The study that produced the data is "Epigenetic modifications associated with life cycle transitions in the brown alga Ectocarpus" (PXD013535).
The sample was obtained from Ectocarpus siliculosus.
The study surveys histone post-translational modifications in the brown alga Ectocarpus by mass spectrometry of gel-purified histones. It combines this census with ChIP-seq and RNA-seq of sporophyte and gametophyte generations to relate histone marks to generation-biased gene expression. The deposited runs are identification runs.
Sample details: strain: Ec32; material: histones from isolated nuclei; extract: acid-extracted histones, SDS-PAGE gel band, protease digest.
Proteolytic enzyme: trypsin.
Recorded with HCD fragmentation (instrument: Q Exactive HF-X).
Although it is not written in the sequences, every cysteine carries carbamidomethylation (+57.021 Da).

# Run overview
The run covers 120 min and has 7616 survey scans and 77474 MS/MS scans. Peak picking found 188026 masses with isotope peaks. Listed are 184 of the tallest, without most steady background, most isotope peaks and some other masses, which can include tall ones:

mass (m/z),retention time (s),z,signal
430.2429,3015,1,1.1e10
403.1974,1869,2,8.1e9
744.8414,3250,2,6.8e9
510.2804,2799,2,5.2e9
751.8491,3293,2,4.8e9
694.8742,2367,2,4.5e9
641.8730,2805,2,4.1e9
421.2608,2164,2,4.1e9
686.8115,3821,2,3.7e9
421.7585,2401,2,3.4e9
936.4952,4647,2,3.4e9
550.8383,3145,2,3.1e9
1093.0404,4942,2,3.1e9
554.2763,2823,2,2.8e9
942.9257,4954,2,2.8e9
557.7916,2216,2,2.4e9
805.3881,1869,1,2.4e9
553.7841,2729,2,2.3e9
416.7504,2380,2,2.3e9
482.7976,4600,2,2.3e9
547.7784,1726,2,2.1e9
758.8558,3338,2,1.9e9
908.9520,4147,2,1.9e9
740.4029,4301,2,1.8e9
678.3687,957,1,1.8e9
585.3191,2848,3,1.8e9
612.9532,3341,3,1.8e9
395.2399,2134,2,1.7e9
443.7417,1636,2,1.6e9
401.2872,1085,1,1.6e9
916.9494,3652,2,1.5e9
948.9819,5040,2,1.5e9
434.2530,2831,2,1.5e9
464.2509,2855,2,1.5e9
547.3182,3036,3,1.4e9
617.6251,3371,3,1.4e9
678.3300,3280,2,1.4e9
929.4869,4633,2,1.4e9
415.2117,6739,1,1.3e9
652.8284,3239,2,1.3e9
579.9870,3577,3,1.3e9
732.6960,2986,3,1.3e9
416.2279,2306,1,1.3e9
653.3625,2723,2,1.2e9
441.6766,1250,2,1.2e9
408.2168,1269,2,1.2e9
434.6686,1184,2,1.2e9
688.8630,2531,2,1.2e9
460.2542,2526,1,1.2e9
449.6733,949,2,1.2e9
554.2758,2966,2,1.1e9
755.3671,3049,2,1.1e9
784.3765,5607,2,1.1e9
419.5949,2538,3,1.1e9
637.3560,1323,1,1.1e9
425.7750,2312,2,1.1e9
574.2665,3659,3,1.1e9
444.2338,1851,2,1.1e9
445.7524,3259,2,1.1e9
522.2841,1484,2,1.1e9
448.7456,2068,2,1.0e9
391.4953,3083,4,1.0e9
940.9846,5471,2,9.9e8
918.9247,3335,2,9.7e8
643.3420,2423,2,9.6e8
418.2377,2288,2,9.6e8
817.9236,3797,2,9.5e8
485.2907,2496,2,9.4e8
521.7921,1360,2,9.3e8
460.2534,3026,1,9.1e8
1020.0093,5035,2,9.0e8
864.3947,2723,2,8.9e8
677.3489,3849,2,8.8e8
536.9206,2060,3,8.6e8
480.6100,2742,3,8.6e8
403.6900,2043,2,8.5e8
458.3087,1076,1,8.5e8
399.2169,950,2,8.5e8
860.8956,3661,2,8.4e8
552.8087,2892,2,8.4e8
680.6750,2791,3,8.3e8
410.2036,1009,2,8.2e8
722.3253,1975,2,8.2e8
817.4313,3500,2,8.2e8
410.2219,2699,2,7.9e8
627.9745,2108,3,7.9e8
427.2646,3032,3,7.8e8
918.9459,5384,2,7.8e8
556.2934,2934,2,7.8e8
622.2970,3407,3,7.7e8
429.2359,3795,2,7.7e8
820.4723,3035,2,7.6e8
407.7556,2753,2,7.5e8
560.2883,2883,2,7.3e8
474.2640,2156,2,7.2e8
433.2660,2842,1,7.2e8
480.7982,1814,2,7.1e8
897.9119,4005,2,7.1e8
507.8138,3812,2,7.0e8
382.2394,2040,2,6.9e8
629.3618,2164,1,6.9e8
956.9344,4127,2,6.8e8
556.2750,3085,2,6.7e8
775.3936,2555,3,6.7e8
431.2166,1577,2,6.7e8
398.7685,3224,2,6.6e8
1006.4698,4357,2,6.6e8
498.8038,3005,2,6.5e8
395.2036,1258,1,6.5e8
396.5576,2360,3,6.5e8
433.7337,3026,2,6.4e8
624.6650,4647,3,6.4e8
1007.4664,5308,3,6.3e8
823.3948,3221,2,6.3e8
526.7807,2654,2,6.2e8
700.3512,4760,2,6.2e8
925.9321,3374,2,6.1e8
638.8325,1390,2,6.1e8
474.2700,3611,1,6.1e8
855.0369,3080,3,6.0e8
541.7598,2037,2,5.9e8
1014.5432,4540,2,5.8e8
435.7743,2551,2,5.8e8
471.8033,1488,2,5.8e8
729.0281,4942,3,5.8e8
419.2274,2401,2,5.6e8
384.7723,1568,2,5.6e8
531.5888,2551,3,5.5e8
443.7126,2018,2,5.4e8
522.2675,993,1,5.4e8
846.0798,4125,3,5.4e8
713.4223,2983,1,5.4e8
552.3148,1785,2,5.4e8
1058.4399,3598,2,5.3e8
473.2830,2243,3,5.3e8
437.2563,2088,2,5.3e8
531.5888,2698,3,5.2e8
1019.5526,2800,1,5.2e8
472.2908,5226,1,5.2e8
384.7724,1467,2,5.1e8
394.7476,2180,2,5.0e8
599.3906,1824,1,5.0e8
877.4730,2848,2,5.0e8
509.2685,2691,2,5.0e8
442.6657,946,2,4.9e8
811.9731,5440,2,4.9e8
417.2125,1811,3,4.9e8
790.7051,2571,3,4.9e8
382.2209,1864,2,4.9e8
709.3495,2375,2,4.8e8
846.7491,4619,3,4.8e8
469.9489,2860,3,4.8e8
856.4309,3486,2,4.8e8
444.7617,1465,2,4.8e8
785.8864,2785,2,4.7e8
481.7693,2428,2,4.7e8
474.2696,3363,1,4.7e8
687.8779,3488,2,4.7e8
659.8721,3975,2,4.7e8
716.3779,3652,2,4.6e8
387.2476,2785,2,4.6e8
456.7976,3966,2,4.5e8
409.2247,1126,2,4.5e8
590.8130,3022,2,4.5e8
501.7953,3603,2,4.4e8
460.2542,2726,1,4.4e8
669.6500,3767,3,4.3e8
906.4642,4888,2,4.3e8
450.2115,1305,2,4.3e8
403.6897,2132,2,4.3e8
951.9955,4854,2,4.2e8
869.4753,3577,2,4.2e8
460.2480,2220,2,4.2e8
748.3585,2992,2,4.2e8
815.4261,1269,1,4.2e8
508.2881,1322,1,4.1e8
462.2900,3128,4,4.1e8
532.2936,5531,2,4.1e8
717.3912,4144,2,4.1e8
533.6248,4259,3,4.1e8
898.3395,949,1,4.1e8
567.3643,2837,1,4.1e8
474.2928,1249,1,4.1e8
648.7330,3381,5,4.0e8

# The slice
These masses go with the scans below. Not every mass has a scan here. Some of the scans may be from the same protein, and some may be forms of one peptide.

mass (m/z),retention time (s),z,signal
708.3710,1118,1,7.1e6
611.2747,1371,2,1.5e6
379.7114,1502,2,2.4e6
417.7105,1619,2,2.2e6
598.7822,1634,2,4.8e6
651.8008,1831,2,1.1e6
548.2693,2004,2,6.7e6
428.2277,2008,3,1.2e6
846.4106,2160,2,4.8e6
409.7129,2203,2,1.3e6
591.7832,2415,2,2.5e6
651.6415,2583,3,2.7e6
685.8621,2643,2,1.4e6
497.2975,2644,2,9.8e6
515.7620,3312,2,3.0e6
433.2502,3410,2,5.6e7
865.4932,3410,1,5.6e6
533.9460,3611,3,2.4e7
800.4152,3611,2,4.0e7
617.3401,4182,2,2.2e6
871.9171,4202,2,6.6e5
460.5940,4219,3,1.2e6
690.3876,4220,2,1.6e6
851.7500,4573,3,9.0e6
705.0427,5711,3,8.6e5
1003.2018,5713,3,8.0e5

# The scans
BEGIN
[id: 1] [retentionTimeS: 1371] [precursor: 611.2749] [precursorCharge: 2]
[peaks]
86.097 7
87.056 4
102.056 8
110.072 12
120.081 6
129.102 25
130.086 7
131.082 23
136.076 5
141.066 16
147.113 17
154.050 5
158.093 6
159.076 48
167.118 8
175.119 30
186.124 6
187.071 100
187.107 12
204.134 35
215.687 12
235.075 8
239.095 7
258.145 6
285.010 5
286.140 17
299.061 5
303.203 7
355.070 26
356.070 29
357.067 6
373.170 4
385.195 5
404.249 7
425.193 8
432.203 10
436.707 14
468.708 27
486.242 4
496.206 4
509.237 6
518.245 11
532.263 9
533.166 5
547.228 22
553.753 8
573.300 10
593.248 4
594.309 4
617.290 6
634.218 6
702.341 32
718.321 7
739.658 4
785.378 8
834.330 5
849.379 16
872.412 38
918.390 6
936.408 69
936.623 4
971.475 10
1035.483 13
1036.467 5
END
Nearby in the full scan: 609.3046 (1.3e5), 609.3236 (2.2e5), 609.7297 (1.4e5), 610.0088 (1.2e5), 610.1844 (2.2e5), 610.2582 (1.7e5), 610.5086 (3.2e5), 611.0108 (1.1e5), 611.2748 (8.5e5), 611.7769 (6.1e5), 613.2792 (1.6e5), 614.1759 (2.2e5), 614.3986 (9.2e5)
Leading candidate: no reliable match

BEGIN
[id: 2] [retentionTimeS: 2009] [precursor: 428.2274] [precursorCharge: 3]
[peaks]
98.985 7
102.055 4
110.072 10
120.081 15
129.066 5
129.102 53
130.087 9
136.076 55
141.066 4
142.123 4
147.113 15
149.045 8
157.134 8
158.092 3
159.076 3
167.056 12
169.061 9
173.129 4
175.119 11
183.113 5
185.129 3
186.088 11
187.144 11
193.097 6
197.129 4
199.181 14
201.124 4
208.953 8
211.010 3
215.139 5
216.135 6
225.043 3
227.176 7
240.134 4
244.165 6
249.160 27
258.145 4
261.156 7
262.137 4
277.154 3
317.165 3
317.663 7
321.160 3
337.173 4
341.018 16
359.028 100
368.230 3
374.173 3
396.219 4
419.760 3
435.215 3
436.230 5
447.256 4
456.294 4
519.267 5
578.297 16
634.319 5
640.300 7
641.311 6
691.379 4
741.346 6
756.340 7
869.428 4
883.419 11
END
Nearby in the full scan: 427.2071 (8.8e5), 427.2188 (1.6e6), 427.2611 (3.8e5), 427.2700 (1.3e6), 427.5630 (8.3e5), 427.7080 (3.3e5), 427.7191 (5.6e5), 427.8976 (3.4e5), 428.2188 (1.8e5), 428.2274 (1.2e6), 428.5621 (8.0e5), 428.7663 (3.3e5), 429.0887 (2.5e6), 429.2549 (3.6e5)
Leading candidate: GQLLLDYGHHK selected as M+2
Certainty: 0.40
Competing matches: GQ[Deamidated]LLLDYGHHK selected as M+1 (0.05)
Annotation under the best match:
y1 147.113
y5 641.311
y5 2+ 321.160
y6 756.340
y7 869.428
y7 2+ 435.215
b2 186.088
y1-H2O 129.102
y1-NH3 130.087
b2-NH3 169.061
a2 158.092
imm(H) 110.072
imm(Y) 136.076

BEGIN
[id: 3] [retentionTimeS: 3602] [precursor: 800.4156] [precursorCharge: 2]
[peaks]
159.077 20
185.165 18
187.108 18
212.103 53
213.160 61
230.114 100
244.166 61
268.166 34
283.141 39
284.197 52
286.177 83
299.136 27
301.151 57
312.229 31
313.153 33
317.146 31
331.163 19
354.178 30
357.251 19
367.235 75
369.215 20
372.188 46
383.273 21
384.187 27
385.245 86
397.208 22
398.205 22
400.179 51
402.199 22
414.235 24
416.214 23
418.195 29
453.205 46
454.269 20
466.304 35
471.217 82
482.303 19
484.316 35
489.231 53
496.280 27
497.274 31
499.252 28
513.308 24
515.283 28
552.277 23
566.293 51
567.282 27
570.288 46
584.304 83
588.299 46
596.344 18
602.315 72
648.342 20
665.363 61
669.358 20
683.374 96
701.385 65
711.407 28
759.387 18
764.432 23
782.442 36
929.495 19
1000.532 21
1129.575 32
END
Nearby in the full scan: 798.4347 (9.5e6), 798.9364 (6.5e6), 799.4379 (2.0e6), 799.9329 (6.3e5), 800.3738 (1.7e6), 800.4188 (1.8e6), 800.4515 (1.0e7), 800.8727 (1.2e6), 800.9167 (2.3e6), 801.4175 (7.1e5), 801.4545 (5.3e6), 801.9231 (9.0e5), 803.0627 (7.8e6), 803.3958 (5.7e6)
Leading candidate: SAAAAVEAAVTGEEVPK
Certainty: 0.99
Annotation:
y2 244.166
y7 759.387
y9 929.495
y10 1000.532
y11 1129.575
b2 159.077
b3 230.114
b4 301.151
b5 372.188
y4-H2O 454.269
b3-H2O 212.103
b4-H2O 283.141
b5-H2O 354.178

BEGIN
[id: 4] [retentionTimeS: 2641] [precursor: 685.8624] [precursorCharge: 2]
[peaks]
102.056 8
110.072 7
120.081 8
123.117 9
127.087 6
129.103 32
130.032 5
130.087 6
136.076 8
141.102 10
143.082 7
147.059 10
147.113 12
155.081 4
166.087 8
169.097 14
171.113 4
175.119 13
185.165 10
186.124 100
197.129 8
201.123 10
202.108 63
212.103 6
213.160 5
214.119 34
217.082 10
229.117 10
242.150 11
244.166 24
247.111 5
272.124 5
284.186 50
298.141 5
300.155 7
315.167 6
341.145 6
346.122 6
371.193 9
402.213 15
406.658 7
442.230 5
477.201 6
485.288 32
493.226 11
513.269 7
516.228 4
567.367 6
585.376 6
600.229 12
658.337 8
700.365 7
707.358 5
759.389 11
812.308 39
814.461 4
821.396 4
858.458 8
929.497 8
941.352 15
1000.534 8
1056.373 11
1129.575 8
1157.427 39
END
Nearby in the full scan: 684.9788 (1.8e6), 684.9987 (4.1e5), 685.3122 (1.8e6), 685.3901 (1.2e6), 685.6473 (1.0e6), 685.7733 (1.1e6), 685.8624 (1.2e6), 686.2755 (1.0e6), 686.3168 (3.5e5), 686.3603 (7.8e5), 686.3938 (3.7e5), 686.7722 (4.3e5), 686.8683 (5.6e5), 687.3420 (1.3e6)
Compared with scan 3, the neutral mass is about 229.11 Da lighter. The peaks in common include scan 3's y2, y7, y9, y10 and y11. Shifted by that mass: that scan's b5 to 143.082 (b2 here).
Leading candidate: AAVEAAVTGEEVPK
Certainty: 0.99
Annotation:
y1 147.113
y2 244.166
y6 658.337
y7 759.389
y8 858.458
y9 929.497
y10 1000.534
y11 1129.575
b2 143.082
b3 242.150
b4 371.193
b5 442.230
b6 513.269
y1-H2O 129.103
y1-NH3 130.087
imm(E) 102.056

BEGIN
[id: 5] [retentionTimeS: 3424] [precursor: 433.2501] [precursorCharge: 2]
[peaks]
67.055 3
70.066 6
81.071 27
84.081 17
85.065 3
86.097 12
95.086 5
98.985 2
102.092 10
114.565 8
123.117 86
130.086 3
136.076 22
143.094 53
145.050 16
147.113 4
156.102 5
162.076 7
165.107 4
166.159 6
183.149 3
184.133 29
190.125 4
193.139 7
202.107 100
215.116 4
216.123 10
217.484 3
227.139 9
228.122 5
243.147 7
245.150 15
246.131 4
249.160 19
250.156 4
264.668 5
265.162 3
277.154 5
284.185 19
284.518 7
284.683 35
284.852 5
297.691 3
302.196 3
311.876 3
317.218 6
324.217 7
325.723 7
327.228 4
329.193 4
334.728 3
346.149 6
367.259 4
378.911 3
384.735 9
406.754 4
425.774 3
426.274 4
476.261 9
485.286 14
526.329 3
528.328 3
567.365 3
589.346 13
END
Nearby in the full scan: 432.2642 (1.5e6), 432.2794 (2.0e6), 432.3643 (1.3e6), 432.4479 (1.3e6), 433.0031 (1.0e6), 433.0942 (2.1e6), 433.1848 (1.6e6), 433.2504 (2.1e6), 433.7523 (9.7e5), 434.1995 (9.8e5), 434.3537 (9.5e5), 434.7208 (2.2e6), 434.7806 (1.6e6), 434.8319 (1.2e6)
Leading candidate: YIIFGPR
Certainty: 0.90
Annotation:
y3 329.193
y4 476.261
y5 589.346
b2 277.154
a2 249.160
imm(P) 70.066
imm(L/I) 86.097
imm(Y) 136.076

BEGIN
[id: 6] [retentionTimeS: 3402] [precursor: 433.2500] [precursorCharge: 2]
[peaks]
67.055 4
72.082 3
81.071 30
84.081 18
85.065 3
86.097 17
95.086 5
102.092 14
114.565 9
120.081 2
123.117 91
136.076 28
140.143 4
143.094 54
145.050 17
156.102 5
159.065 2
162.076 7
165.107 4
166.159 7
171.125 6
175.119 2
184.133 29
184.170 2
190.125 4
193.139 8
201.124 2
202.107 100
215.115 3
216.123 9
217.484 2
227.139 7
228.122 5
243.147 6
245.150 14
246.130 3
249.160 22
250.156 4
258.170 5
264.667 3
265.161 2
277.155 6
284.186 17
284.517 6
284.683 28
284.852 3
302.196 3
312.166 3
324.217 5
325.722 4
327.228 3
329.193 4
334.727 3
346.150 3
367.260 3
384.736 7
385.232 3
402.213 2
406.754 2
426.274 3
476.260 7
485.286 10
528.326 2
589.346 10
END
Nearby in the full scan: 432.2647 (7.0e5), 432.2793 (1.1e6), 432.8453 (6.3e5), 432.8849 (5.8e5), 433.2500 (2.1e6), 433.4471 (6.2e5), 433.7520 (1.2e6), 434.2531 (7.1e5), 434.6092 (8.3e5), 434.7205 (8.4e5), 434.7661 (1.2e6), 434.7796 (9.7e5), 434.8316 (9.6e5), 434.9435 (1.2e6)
Same precursor as scan 5 and at about the same time. Shared peaks include that scan's b2, y3, y4 and y5.
Leading candidate: YIIFGPR
Certainty: 0.90
Annotation:
y1 175.119
y3 329.193
y4 476.260
y5 589.346
b2 277.155
y3-NH3 312.166
a2 249.160
imm(L/I) 86.097
imm(F) 120.081
imm(Y) 136.076

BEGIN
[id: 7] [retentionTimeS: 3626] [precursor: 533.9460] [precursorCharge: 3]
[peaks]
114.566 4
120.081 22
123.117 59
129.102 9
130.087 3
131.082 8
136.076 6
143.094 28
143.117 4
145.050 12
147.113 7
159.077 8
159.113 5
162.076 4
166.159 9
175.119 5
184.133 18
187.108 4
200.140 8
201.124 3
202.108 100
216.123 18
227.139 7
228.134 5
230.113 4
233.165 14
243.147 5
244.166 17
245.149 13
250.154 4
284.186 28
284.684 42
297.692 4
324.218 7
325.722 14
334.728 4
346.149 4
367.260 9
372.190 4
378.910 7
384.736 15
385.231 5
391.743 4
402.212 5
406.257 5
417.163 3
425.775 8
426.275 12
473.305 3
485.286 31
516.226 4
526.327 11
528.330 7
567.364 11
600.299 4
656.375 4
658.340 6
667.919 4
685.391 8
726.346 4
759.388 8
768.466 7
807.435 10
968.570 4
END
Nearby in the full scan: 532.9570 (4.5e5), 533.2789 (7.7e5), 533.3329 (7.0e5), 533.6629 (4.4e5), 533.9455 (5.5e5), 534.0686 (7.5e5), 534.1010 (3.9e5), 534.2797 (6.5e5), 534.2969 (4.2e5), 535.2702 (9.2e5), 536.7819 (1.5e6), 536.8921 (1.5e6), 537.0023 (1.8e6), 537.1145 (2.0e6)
Same neutral mass as scan 3, at another charge and at about the same time. Recurring here: scan 3's b2, b3, b5, y2 and y7.
Leading candidate: SAAAAVEAAVTGEEVPK
Certainty: 0.90
Annotation:
y1 147.113
y2 244.166
y6 658.340
y7 759.388
b2 159.077
b3 230.113
b5 372.190
b7 600.299
y1-H2O 129.102
y1-NH3 130.087
y2-NH3 227.139
a2 131.082

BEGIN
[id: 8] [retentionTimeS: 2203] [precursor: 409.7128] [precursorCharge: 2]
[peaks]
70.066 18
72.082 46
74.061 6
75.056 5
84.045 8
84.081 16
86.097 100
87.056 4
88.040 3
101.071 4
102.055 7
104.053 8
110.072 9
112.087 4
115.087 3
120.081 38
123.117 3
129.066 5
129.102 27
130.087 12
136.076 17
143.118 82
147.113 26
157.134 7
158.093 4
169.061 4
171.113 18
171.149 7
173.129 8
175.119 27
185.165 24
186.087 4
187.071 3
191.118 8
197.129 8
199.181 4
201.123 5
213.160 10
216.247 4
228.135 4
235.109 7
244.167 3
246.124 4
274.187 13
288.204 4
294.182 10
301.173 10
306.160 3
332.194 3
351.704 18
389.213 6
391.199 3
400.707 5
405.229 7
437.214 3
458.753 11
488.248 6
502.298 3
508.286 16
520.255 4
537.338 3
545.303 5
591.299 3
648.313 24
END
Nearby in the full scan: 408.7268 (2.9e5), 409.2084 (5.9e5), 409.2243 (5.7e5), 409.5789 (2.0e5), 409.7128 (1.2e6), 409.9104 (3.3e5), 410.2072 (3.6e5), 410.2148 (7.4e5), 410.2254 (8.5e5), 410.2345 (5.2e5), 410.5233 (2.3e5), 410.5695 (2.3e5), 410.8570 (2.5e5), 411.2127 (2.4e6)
Leading candidate: GIGADVMR
Certainty: 0.90
Competing matches: GIGDGMLR (0.10)
Annotation under the best match:
y1 175.119
y2 306.160
y3 405.229
y4 520.255
y5 591.299
y6 648.313
b2 171.113
b3 228.135
y1-NH3 158.093
a2 143.118
precursor-H2O 2+ 400.707
int GA-CO 101.071
int GA 129.066
int AD 187.071
imm(V) 72.082
imm(L/I) 86.097
imm(D) 88.040
imm(M) 104.053
imm(R-NH3) 112.087

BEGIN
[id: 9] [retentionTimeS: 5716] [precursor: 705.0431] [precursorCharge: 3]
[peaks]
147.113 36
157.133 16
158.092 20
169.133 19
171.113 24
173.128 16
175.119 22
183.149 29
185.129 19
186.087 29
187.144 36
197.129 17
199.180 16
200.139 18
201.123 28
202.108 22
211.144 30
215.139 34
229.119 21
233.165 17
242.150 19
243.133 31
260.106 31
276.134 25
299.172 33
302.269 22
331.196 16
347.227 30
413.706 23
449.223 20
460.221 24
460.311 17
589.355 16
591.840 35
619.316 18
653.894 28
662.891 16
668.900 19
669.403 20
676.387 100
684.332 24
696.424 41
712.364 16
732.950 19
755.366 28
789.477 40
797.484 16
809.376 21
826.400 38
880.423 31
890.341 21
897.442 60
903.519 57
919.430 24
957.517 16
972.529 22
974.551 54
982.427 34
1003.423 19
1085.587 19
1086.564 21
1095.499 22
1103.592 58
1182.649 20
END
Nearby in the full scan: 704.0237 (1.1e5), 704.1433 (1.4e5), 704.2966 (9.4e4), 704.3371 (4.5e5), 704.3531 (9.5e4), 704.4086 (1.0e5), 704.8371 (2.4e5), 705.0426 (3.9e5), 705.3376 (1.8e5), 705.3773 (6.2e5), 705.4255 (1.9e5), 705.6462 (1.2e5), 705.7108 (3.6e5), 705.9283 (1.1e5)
Leading candidate: NALQQEAAALEANISELSIK
Certainty: 0.99
Annotation:
y1 147.113
y3 347.227
y4 460.311
y5 589.355
y6 676.387
y7 789.477
y8 903.519
y9 974.551
y10 1103.592
b2 186.087
b3 299.172
b6 684.332
b7 755.366
b8 826.400
b9 897.442
y9-NH3 957.517
y10-H2O 1085.587
y10-NH3 1086.564
b8-NH3 809.376
b9-NH3 880.423
a2 158.092
int AL-CO 157.133
int IS-CO 173.128
int AL 185.129
int IS 201.123
int LE-CO 215.139
int LQ 242.150
int LE 243.133

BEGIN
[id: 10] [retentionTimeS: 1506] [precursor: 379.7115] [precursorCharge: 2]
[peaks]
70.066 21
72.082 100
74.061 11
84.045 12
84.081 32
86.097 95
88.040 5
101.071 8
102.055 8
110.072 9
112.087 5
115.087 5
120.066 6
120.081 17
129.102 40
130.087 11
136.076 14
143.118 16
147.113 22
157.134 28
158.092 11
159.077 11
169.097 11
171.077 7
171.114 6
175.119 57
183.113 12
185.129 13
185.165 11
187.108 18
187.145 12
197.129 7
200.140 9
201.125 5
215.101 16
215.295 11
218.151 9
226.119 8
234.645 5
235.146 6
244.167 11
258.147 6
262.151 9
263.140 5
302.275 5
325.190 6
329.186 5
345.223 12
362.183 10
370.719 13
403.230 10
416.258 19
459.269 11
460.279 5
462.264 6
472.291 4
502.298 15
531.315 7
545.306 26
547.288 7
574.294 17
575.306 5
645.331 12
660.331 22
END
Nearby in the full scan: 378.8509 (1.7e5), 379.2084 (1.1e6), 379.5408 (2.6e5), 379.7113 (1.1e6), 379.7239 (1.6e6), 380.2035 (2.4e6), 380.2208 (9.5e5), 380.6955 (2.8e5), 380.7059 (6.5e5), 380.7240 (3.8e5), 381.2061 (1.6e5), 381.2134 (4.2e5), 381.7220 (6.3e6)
Leading candidate: LADNGLR
Certainty: 0.85
Competing matches: ALDNAVR (0.10)
Annotation under the best match:
y1 175.119
y3 345.223
y4 459.269
y5 574.294
y6 645.331
b2 185.129
y1-NH3 158.092
a2 157.134
imm(L/I) 86.097
imm(D) 88.040
imm(R-NH3) 112.087

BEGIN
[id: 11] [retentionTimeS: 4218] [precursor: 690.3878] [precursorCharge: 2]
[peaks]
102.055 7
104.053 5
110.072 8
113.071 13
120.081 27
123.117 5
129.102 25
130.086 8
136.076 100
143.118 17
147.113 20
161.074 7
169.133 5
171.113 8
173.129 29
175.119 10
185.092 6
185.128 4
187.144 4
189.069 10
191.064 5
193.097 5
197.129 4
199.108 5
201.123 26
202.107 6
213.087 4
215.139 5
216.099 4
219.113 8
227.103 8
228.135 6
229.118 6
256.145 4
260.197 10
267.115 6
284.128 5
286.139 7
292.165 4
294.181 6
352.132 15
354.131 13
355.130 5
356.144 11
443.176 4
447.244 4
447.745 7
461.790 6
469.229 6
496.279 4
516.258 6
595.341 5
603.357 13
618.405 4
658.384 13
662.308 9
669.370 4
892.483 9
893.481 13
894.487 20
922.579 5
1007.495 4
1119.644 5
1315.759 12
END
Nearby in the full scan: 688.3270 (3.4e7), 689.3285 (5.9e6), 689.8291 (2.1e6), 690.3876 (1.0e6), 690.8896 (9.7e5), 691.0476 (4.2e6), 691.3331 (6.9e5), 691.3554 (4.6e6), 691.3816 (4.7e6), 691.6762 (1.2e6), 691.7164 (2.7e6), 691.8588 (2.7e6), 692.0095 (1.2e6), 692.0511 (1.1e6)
Leading candidate: SSPWHEVALLLK
Certainty: 0.90
Annotation:
y1 147.113
y2 260.197
y8 922.579
y8 2+ 461.790
y10 2+ 603.357
b9 1007.495
y1-H2O 129.102
y1-NH3 130.086
imm(E) 102.055
imm(H) 110.072

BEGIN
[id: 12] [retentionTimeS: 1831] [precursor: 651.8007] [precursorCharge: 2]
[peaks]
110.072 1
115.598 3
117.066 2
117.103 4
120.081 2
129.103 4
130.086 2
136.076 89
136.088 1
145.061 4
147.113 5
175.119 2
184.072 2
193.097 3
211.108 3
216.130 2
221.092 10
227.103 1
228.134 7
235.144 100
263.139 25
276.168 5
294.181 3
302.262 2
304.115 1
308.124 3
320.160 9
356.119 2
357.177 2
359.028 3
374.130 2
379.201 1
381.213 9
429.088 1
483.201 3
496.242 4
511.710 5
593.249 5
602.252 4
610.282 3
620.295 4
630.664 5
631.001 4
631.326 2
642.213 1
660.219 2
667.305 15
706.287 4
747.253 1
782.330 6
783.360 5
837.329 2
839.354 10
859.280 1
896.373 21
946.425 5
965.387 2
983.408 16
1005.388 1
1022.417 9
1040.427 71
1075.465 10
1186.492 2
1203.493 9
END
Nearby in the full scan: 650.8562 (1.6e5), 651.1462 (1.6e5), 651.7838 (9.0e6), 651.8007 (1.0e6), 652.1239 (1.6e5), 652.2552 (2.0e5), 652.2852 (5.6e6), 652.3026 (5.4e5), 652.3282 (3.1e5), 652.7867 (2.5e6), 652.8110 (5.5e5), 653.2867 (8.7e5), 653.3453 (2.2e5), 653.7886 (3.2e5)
Leading candidate: VQEYYTQDTR
Certainty: 0.99
Annotation:
y1 175.119
y2 276.168
y5 620.295
y6 783.360
y7 946.425
y8 1075.465
b2 228.134
b3 357.177
y9-NH3 1186.492
b2-NH3 211.108
imm(Y) 136.076
Further peaks fit a co-eluting peptide: VYGSGGDGNDSFK, charge 2, m/z 651.78; its peaks: y1 147.113, b2 263.139, y2 294.181, b3 320.160, y3 381.213, y4 496.242, y5 610.282, y6 667.305, y7 782.330, y8 839.354, y9 896.373, y10 983.408, y11 1040.427, y12 1203.493

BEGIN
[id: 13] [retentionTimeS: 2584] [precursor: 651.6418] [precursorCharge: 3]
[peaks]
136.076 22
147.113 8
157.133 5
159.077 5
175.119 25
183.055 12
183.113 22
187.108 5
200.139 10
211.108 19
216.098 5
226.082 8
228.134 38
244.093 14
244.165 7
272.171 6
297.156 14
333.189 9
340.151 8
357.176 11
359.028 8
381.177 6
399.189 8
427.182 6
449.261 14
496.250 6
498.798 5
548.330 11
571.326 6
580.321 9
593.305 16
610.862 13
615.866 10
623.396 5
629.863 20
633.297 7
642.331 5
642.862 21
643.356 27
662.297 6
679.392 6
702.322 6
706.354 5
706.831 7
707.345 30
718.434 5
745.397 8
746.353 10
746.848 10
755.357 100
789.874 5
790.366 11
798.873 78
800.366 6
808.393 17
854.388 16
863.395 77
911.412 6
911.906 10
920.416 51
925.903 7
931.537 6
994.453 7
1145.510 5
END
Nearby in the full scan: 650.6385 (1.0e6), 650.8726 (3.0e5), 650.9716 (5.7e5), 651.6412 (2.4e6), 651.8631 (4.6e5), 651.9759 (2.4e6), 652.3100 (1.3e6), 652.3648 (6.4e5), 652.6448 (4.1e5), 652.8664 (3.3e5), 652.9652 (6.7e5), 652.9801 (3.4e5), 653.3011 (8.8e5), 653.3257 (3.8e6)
Leading candidate: LNESPFRDGETGGPYSAR
Certainty: 0.99
Annotation:
y1 175.119
y3 333.189
y4 496.250
y5 593.305
y5 2+ 297.156
y7 707.345
y8 808.393
y10 994.453
y12 2+ 633.297
y13 2+ 706.831
y14 2+ 755.357
y15 2+ 798.873
y16 2+ 863.395
y17 2+ 920.416
b2 228.134
b3 357.176
b10 1145.510
b16 2+ 854.388
y14-H2O 2+ 746.353
y14-NH3 2+ 746.848
y15-H2O 2+ 789.874
y15-NH3 2+ 790.366
y17-H2O 2+ 911.412
y17-NH3 2+ 911.906
b2-NH3 211.108
b3-NH3 340.151
b4-NH3 427.182
a2 200.139
int TG 159.077
int TGG 216.098
int NE-H2O 226.082
int NE 244.093
int PFRDGE 702.322
imm(Y) 136.076

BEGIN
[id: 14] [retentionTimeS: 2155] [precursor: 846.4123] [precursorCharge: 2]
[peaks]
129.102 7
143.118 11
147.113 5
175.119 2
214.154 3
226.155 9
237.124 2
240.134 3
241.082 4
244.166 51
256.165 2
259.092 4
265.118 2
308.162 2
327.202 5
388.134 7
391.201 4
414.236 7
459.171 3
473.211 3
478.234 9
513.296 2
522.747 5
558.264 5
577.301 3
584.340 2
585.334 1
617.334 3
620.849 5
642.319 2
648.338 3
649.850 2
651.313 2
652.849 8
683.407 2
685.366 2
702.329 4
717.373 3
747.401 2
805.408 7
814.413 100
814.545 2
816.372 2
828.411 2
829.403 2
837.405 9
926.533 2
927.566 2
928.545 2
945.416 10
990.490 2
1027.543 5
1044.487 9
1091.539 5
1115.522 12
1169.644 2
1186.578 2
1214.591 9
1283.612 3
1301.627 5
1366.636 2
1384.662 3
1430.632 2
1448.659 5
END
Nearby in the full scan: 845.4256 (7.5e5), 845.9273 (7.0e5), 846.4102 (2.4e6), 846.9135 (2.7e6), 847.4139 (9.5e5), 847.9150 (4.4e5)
Leading candidate: none found

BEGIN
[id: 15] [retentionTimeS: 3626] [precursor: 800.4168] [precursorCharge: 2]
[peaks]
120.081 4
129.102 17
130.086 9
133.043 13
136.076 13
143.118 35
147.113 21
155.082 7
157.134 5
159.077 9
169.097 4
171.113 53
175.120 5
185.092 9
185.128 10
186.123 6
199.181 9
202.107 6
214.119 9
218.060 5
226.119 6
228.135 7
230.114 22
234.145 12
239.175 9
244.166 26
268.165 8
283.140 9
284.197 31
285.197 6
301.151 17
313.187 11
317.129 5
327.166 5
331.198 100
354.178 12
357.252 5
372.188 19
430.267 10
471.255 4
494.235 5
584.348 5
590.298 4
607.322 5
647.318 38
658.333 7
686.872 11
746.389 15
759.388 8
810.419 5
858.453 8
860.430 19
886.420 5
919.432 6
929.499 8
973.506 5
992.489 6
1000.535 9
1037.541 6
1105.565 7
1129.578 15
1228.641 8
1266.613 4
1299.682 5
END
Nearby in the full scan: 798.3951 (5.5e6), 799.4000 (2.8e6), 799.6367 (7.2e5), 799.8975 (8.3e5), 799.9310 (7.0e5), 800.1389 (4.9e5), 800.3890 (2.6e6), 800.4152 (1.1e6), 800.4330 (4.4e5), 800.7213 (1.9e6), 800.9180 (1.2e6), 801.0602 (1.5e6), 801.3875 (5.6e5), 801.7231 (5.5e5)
Same precursor as scan 3 and at about the same time. Recurring here: that scan's b3, b4, b5, y2, y7, y9, y10 and y11.
Leading candidate: SAAAAVEAAVTGEEVPK
Certainty: 0.99
Annotation:
y1 147.113
y2 244.166
y6 658.333
y7 759.388
y8 858.453
y9 929.499
y10 1000.535
y11 1129.578
y12 1228.641
y13 1299.682
b2 159.077
b3 230.114
b4 301.151
b5 372.188
b6 471.255
y1-H2O 129.102
y1-NH3 130.086
b4-H2O 283.140
b5-H2O 354.178
int AAA 214.119
int AAAV 313.187

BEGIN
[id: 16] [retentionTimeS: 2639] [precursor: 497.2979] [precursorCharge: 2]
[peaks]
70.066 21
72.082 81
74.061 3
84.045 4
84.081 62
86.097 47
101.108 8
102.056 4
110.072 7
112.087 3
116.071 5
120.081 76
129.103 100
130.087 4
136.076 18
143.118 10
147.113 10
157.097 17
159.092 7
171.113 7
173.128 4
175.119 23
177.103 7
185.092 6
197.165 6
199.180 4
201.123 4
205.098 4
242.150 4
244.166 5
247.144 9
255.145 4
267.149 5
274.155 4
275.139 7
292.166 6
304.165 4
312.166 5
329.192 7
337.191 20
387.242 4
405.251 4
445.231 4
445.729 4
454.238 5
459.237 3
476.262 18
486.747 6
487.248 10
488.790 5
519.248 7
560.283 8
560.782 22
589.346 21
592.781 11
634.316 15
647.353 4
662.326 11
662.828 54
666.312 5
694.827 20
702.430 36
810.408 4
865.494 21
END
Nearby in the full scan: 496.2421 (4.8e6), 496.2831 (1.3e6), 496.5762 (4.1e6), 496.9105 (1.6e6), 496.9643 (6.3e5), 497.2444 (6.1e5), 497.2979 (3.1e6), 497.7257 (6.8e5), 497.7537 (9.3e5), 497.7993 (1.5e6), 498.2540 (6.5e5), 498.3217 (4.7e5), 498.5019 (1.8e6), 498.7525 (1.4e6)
Relative to scan 5, this peptide measures about 128.10 Da heavier. The peaks in common include that scan's y3, y4 and y5. Shifted by that mass: scan 5's b2 to 405.251 (b3 here).
Leading candidate: KYIIFGPR
Certainty: 0.99
Annotation:
y1 175.119
y3 329.192
y4 476.262
y5 589.346
y6 702.430
y7 865.494
b2 292.166
b3 405.251
y2-NH3 255.145
y3-NH3 312.166
y4-NH3 459.237
b2-H2O 274.155
b2-NH3 275.139
b3-H2O 387.242
a1 101.108
precursor-NH3 2+ 488.790
imm(P) 70.066
imm(K-NH3) 84.081
imm(L/I) 86.097
imm(R-NH3) 112.087
imm(F) 120.081
imm(Y) 136.076

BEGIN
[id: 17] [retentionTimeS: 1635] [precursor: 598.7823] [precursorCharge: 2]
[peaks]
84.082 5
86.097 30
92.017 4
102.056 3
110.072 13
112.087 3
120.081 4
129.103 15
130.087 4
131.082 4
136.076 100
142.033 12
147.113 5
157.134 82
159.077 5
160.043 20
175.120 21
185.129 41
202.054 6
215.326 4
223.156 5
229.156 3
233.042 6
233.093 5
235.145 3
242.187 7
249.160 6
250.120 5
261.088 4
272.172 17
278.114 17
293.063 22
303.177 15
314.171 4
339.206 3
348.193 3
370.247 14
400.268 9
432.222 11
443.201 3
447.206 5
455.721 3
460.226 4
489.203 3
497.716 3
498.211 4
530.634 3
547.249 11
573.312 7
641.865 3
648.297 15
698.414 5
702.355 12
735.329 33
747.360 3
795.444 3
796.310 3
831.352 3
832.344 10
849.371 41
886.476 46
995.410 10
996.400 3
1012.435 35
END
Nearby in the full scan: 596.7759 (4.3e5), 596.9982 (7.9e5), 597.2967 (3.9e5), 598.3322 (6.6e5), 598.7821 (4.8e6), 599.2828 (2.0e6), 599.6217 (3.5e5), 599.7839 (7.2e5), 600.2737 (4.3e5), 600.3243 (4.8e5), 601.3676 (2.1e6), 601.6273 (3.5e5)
Leading candidate: ALYNSTDEQR
Certainty: 0.99
Annotation:
y1 175.120
y2 303.177
y3 432.222
y4 547.249
y5 648.297
y6 735.329
y7 849.371
y8 1012.435
b2 185.129
b3 348.193
y7-NH3 832.344
y8-NH3 995.410
y8-H2O 2+ 497.716
y8-NH3 2+ 498.211
a2 157.134
int YN-CO 250.120
int YN 278.114
imm(L/I) 86.097
imm(E) 102.056
imm(R-NH3) 112.087
imm(Y) 136.076

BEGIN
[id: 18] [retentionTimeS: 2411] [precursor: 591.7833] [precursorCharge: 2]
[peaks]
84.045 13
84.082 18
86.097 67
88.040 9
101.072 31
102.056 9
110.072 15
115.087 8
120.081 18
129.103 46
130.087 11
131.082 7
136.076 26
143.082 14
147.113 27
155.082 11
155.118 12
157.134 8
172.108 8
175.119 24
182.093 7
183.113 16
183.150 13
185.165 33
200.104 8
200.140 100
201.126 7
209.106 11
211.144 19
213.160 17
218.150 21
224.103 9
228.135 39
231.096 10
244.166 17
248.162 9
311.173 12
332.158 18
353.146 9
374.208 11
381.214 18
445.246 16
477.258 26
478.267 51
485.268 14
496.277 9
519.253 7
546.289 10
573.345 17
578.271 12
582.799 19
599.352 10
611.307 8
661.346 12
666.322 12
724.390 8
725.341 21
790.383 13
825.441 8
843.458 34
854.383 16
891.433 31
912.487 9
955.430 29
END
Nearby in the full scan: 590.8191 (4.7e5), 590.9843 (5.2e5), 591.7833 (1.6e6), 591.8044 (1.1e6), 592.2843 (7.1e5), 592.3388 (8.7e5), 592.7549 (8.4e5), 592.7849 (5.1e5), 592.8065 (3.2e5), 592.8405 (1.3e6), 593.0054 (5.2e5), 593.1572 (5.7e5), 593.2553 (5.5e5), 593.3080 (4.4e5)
Leading candidate: NLTEFNAM[Oxidation]AR
Certainty: 0.99
Annotation:
y1 175.119
y5 578.271
y6 725.341
y7 854.383
y8 955.430
b2 228.135
y6-CH4SO 661.346
y7-CH4SO 790.383
y8-CH4SO 891.433
b3-H2O 311.173
a2 200.140
imm(E-H2O) 84.045
imm(L/I) 86.097
imm(E) 102.056
imm(F) 120.081

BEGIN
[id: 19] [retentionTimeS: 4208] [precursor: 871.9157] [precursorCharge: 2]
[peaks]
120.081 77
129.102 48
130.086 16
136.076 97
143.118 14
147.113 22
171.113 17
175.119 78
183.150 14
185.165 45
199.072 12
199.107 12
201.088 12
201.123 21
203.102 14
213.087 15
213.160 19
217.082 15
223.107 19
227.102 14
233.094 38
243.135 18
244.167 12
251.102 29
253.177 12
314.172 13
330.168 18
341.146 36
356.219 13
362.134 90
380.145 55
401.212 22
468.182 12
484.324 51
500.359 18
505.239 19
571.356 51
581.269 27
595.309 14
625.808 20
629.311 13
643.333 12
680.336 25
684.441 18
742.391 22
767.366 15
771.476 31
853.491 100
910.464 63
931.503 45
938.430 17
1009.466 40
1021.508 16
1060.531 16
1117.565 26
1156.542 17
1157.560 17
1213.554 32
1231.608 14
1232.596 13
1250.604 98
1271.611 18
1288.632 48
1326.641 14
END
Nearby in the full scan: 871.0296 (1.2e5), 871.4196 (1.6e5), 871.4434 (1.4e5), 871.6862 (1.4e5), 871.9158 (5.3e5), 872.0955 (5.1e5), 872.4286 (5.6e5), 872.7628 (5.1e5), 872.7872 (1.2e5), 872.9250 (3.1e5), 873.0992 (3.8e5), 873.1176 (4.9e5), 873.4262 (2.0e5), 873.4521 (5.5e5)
Leading candidate: YSELPDQPAFFEATK
Certainty: 0.99
Annotation:
y1 147.113
y5 595.309
y8 910.464
y11 1250.604
y11 2+ 625.808
b2 251.102
b3 380.145
y1-H2O 129.102
y1-NH3 130.086
y9-NH3 1021.508
y11-H2O 1232.596
b2-H2O 233.094
b3-H2O 362.134
a2 223.107
int SEL 330.168
int PDQ 341.146
imm(F) 120.081
imm(Y) 136.076

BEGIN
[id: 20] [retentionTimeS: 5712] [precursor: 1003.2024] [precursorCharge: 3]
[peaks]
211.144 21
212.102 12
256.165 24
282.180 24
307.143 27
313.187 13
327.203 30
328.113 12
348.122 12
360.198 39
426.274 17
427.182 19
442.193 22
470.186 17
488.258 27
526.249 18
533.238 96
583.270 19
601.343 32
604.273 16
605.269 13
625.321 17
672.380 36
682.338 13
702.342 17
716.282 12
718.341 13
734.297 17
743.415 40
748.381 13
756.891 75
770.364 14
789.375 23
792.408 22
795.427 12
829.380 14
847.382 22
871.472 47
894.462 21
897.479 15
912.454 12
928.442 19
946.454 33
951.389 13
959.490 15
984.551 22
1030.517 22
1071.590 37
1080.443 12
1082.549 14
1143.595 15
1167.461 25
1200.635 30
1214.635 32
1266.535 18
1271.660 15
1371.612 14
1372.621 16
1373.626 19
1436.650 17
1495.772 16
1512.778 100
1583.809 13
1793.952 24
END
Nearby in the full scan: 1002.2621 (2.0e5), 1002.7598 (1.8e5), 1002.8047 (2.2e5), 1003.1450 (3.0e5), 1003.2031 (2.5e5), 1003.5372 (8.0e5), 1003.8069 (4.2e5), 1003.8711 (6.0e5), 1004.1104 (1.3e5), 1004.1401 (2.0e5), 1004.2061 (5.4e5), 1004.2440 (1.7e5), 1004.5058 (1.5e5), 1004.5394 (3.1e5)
Leading candidate: AIAAVSPTDGFLAPIAPGSAESLQAALQGQR
Certainty: 0.99
Annotation:
y3 360.198
y4 488.258
y5 601.343
y6 672.380
y7 743.415
y8 871.472
y9 984.551
y10 1071.590
y11 1200.635
y12 1271.660
y15 1512.778
y15 2+ 756.891
y16 1583.809
y16 2+ 792.408
y18 1793.952
y18 2+ 897.479
b3 256.165
b4 327.203
b5 426.274
b11 1030.517
b12 1143.595
b13 1214.635
y15-NH3 2+ 748.381
int PI 211.144
int LAP 282.180
int LQA 313.187
int PGSAE 442.193

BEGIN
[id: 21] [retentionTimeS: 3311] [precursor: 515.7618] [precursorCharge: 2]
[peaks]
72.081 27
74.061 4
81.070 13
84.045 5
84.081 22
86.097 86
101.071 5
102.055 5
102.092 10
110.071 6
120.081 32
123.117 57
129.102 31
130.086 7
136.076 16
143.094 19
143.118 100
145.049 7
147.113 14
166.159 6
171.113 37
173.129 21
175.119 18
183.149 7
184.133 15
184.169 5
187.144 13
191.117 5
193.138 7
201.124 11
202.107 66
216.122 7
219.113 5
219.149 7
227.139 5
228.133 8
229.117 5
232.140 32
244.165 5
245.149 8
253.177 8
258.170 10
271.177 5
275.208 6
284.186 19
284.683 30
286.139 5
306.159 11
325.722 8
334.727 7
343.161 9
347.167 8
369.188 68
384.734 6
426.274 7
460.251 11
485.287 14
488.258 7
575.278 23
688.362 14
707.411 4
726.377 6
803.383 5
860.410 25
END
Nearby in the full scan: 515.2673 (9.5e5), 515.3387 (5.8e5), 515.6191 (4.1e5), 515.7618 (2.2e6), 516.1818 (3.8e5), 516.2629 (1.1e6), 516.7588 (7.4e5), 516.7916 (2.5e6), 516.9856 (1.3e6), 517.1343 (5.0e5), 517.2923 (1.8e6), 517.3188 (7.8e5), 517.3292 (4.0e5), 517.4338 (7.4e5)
Leading candidate: GLGDIDIDGR
Certainty: 0.99
Annotation:
y1 175.119
y2 232.140
y3 347.167
y4 460.251
y5 575.278
y6 688.362
y7 803.383
y8 860.410
b2 171.113
b3 228.133
b4 343.161
a2 143.118
int LGD 286.139
imm(L/I) 86.097

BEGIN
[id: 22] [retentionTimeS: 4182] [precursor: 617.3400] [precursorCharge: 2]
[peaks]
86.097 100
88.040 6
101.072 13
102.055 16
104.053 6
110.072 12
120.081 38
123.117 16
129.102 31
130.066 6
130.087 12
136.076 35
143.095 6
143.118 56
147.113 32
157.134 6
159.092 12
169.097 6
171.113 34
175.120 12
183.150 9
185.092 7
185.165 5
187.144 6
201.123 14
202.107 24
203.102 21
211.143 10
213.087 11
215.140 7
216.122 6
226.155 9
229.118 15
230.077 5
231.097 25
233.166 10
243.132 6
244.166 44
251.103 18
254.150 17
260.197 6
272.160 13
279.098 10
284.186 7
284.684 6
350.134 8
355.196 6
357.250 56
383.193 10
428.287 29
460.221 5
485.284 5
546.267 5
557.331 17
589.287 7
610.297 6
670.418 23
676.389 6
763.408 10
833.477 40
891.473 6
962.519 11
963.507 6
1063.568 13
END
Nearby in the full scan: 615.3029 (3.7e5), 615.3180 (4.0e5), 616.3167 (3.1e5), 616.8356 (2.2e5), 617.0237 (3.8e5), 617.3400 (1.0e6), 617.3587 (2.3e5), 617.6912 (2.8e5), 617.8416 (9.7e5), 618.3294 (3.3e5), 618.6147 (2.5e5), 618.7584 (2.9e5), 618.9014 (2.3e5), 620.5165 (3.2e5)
Leading candidate: GLTEYLEAPLK
Certainty: 0.99
Annotation:
y1 147.113
y2 260.197
y3 357.250
y4 428.287
y5 557.331
y6 670.418
y7 833.477
y8 962.519
y9 1063.568
b2 171.113
b3 272.160
y1-H2O 129.102
y1-NH3 130.087
b3-H2O 254.150
b4-H2O 383.193
a2 143.118
a3 244.166
int AP 169.097
int PL-CO 183.150
int LT-CO 187.144
int TE-CO 203.102
int PL 211.143
int TE-H2O 213.087
int LT 215.140
int TE 231.097
int LE 243.132
imm(L/I) 86.097
imm(E) 102.055
imm(Y) 136.076

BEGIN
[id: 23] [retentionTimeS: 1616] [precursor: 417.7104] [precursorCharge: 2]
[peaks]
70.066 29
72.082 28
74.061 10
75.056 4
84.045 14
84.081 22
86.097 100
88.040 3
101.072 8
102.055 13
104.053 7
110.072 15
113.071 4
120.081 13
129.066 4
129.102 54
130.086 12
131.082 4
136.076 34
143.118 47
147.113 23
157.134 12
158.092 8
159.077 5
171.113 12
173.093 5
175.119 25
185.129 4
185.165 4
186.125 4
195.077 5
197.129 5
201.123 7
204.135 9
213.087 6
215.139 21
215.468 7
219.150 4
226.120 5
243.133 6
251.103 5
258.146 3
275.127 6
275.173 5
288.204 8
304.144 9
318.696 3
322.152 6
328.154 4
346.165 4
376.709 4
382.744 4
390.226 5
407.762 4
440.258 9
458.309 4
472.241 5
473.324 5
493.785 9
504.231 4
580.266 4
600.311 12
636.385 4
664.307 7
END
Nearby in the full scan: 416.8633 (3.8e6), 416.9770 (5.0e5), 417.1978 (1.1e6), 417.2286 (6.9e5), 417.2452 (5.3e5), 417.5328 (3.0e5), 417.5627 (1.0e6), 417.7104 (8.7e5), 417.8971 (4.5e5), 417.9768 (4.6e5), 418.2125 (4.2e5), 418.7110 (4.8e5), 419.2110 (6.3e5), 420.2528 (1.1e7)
Leading candidate: GIGADVM[Oxidation]R
Certainty: 0.35
Annotation:
y1 175.119
y2 322.152
y5 2+ 304.144
y6 664.307
b2 171.113
y1-NH3 158.092
y6-CH4SO 600.311
a2 143.118
imm(V) 72.082
imm(L/I) 86.097
imm(D) 88.040
imm(M) 104.053

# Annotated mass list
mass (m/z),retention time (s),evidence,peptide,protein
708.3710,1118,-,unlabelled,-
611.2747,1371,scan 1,unlabelled,-
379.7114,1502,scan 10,LADNGLR,MACPF domain-containing protein (D7FTW7)
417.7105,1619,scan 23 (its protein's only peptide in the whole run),GIGADVM[Oxidation]R (only a guess),"Cathepsin, if the peptide is right (rests on one peptide)"
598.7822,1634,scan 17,ALYNSTDEQR,MACPF domain-containing protein (D7FTW7)
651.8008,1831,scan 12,VQEYYTQDTR,MACPF domain-containing protein (D7FTW7)
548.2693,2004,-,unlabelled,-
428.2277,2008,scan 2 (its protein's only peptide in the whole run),GQLLLDYGHHK selected as M+2 (only a guess),"Rho-GAP domain-containing protein (D7G3V4), if the peptide is right (rests on one peptide)"
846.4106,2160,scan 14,unlabelled,-
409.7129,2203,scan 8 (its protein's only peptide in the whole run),GIGADVMR,Cathepsin (rests on one peptide)
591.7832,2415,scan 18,NLTEFNAM[Oxidation]AR,MACPF domain-containing protein (D7FTW7)
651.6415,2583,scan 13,LNESPFRDGETGGPYSAR,MACPF domain-containing protein (D7FTW7)
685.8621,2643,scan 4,AAVEAAVTGEEVPK,Uncharacterized protein (D8LI03)
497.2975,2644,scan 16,KYIIFGPR,Uncharacterized protein (D8LI03)
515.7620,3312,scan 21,GLGDIDIDGR,MACPF domain-containing protein (D7FTW7)
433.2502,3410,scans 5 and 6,YIIFGPR,Uncharacterized protein (D8LI03)
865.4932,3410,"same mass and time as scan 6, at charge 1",YIIFGPR,Uncharacterized protein (D8LI03)
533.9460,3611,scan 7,SAAAAVEAAVTGEEVPK,Uncharacterized protein (D8LI03)
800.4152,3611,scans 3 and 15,SAAAAVEAAVTGEEVPK,Uncharacterized protein (D8LI03)
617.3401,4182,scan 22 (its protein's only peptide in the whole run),GLTEYLEAPLK,Rho-GAP domain-containing protein (D7G3V4) (rests on one peptide)
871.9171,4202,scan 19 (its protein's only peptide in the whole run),YSELPDQPAFFEATK,Similar to ATP binding protein (D8LDD1) (rests on one peptide)
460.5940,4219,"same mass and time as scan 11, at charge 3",SSPWHEVALLLK,MACPF domain-containing protein (D7FTW7)
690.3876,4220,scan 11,SSPWHEVALLLK,MACPF domain-containing protein (D7FTW7)
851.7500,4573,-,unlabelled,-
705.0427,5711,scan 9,NALQQEAAALEANISELSIK,MACPF domain-containing protein (D7FTW7)
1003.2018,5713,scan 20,AIAAVSPTDGFLAPIAPGSAESLQAALQGQR,MACPF domain-containing protein (D7FTW7)

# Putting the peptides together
- Scans 3, 4, 5, 6, 7, 15 and 16: 4 peptides of Uncharacterized protein (Esi_0020_0173, D8LI03). These scans cover residues 198-214 and 220-227 of its 230 residues.
- Scans 9, 10, 11, 12, 13, 17, 18, 20 and 21: 9 peptides of MACPF domain-containing protein (Esi_0260_0036, D7FTW7). These scans cover residues 23-40, 54-63, 104-130, 174-185, 462-492, 1325-1344 and 1381-1390 of its 1398 residues.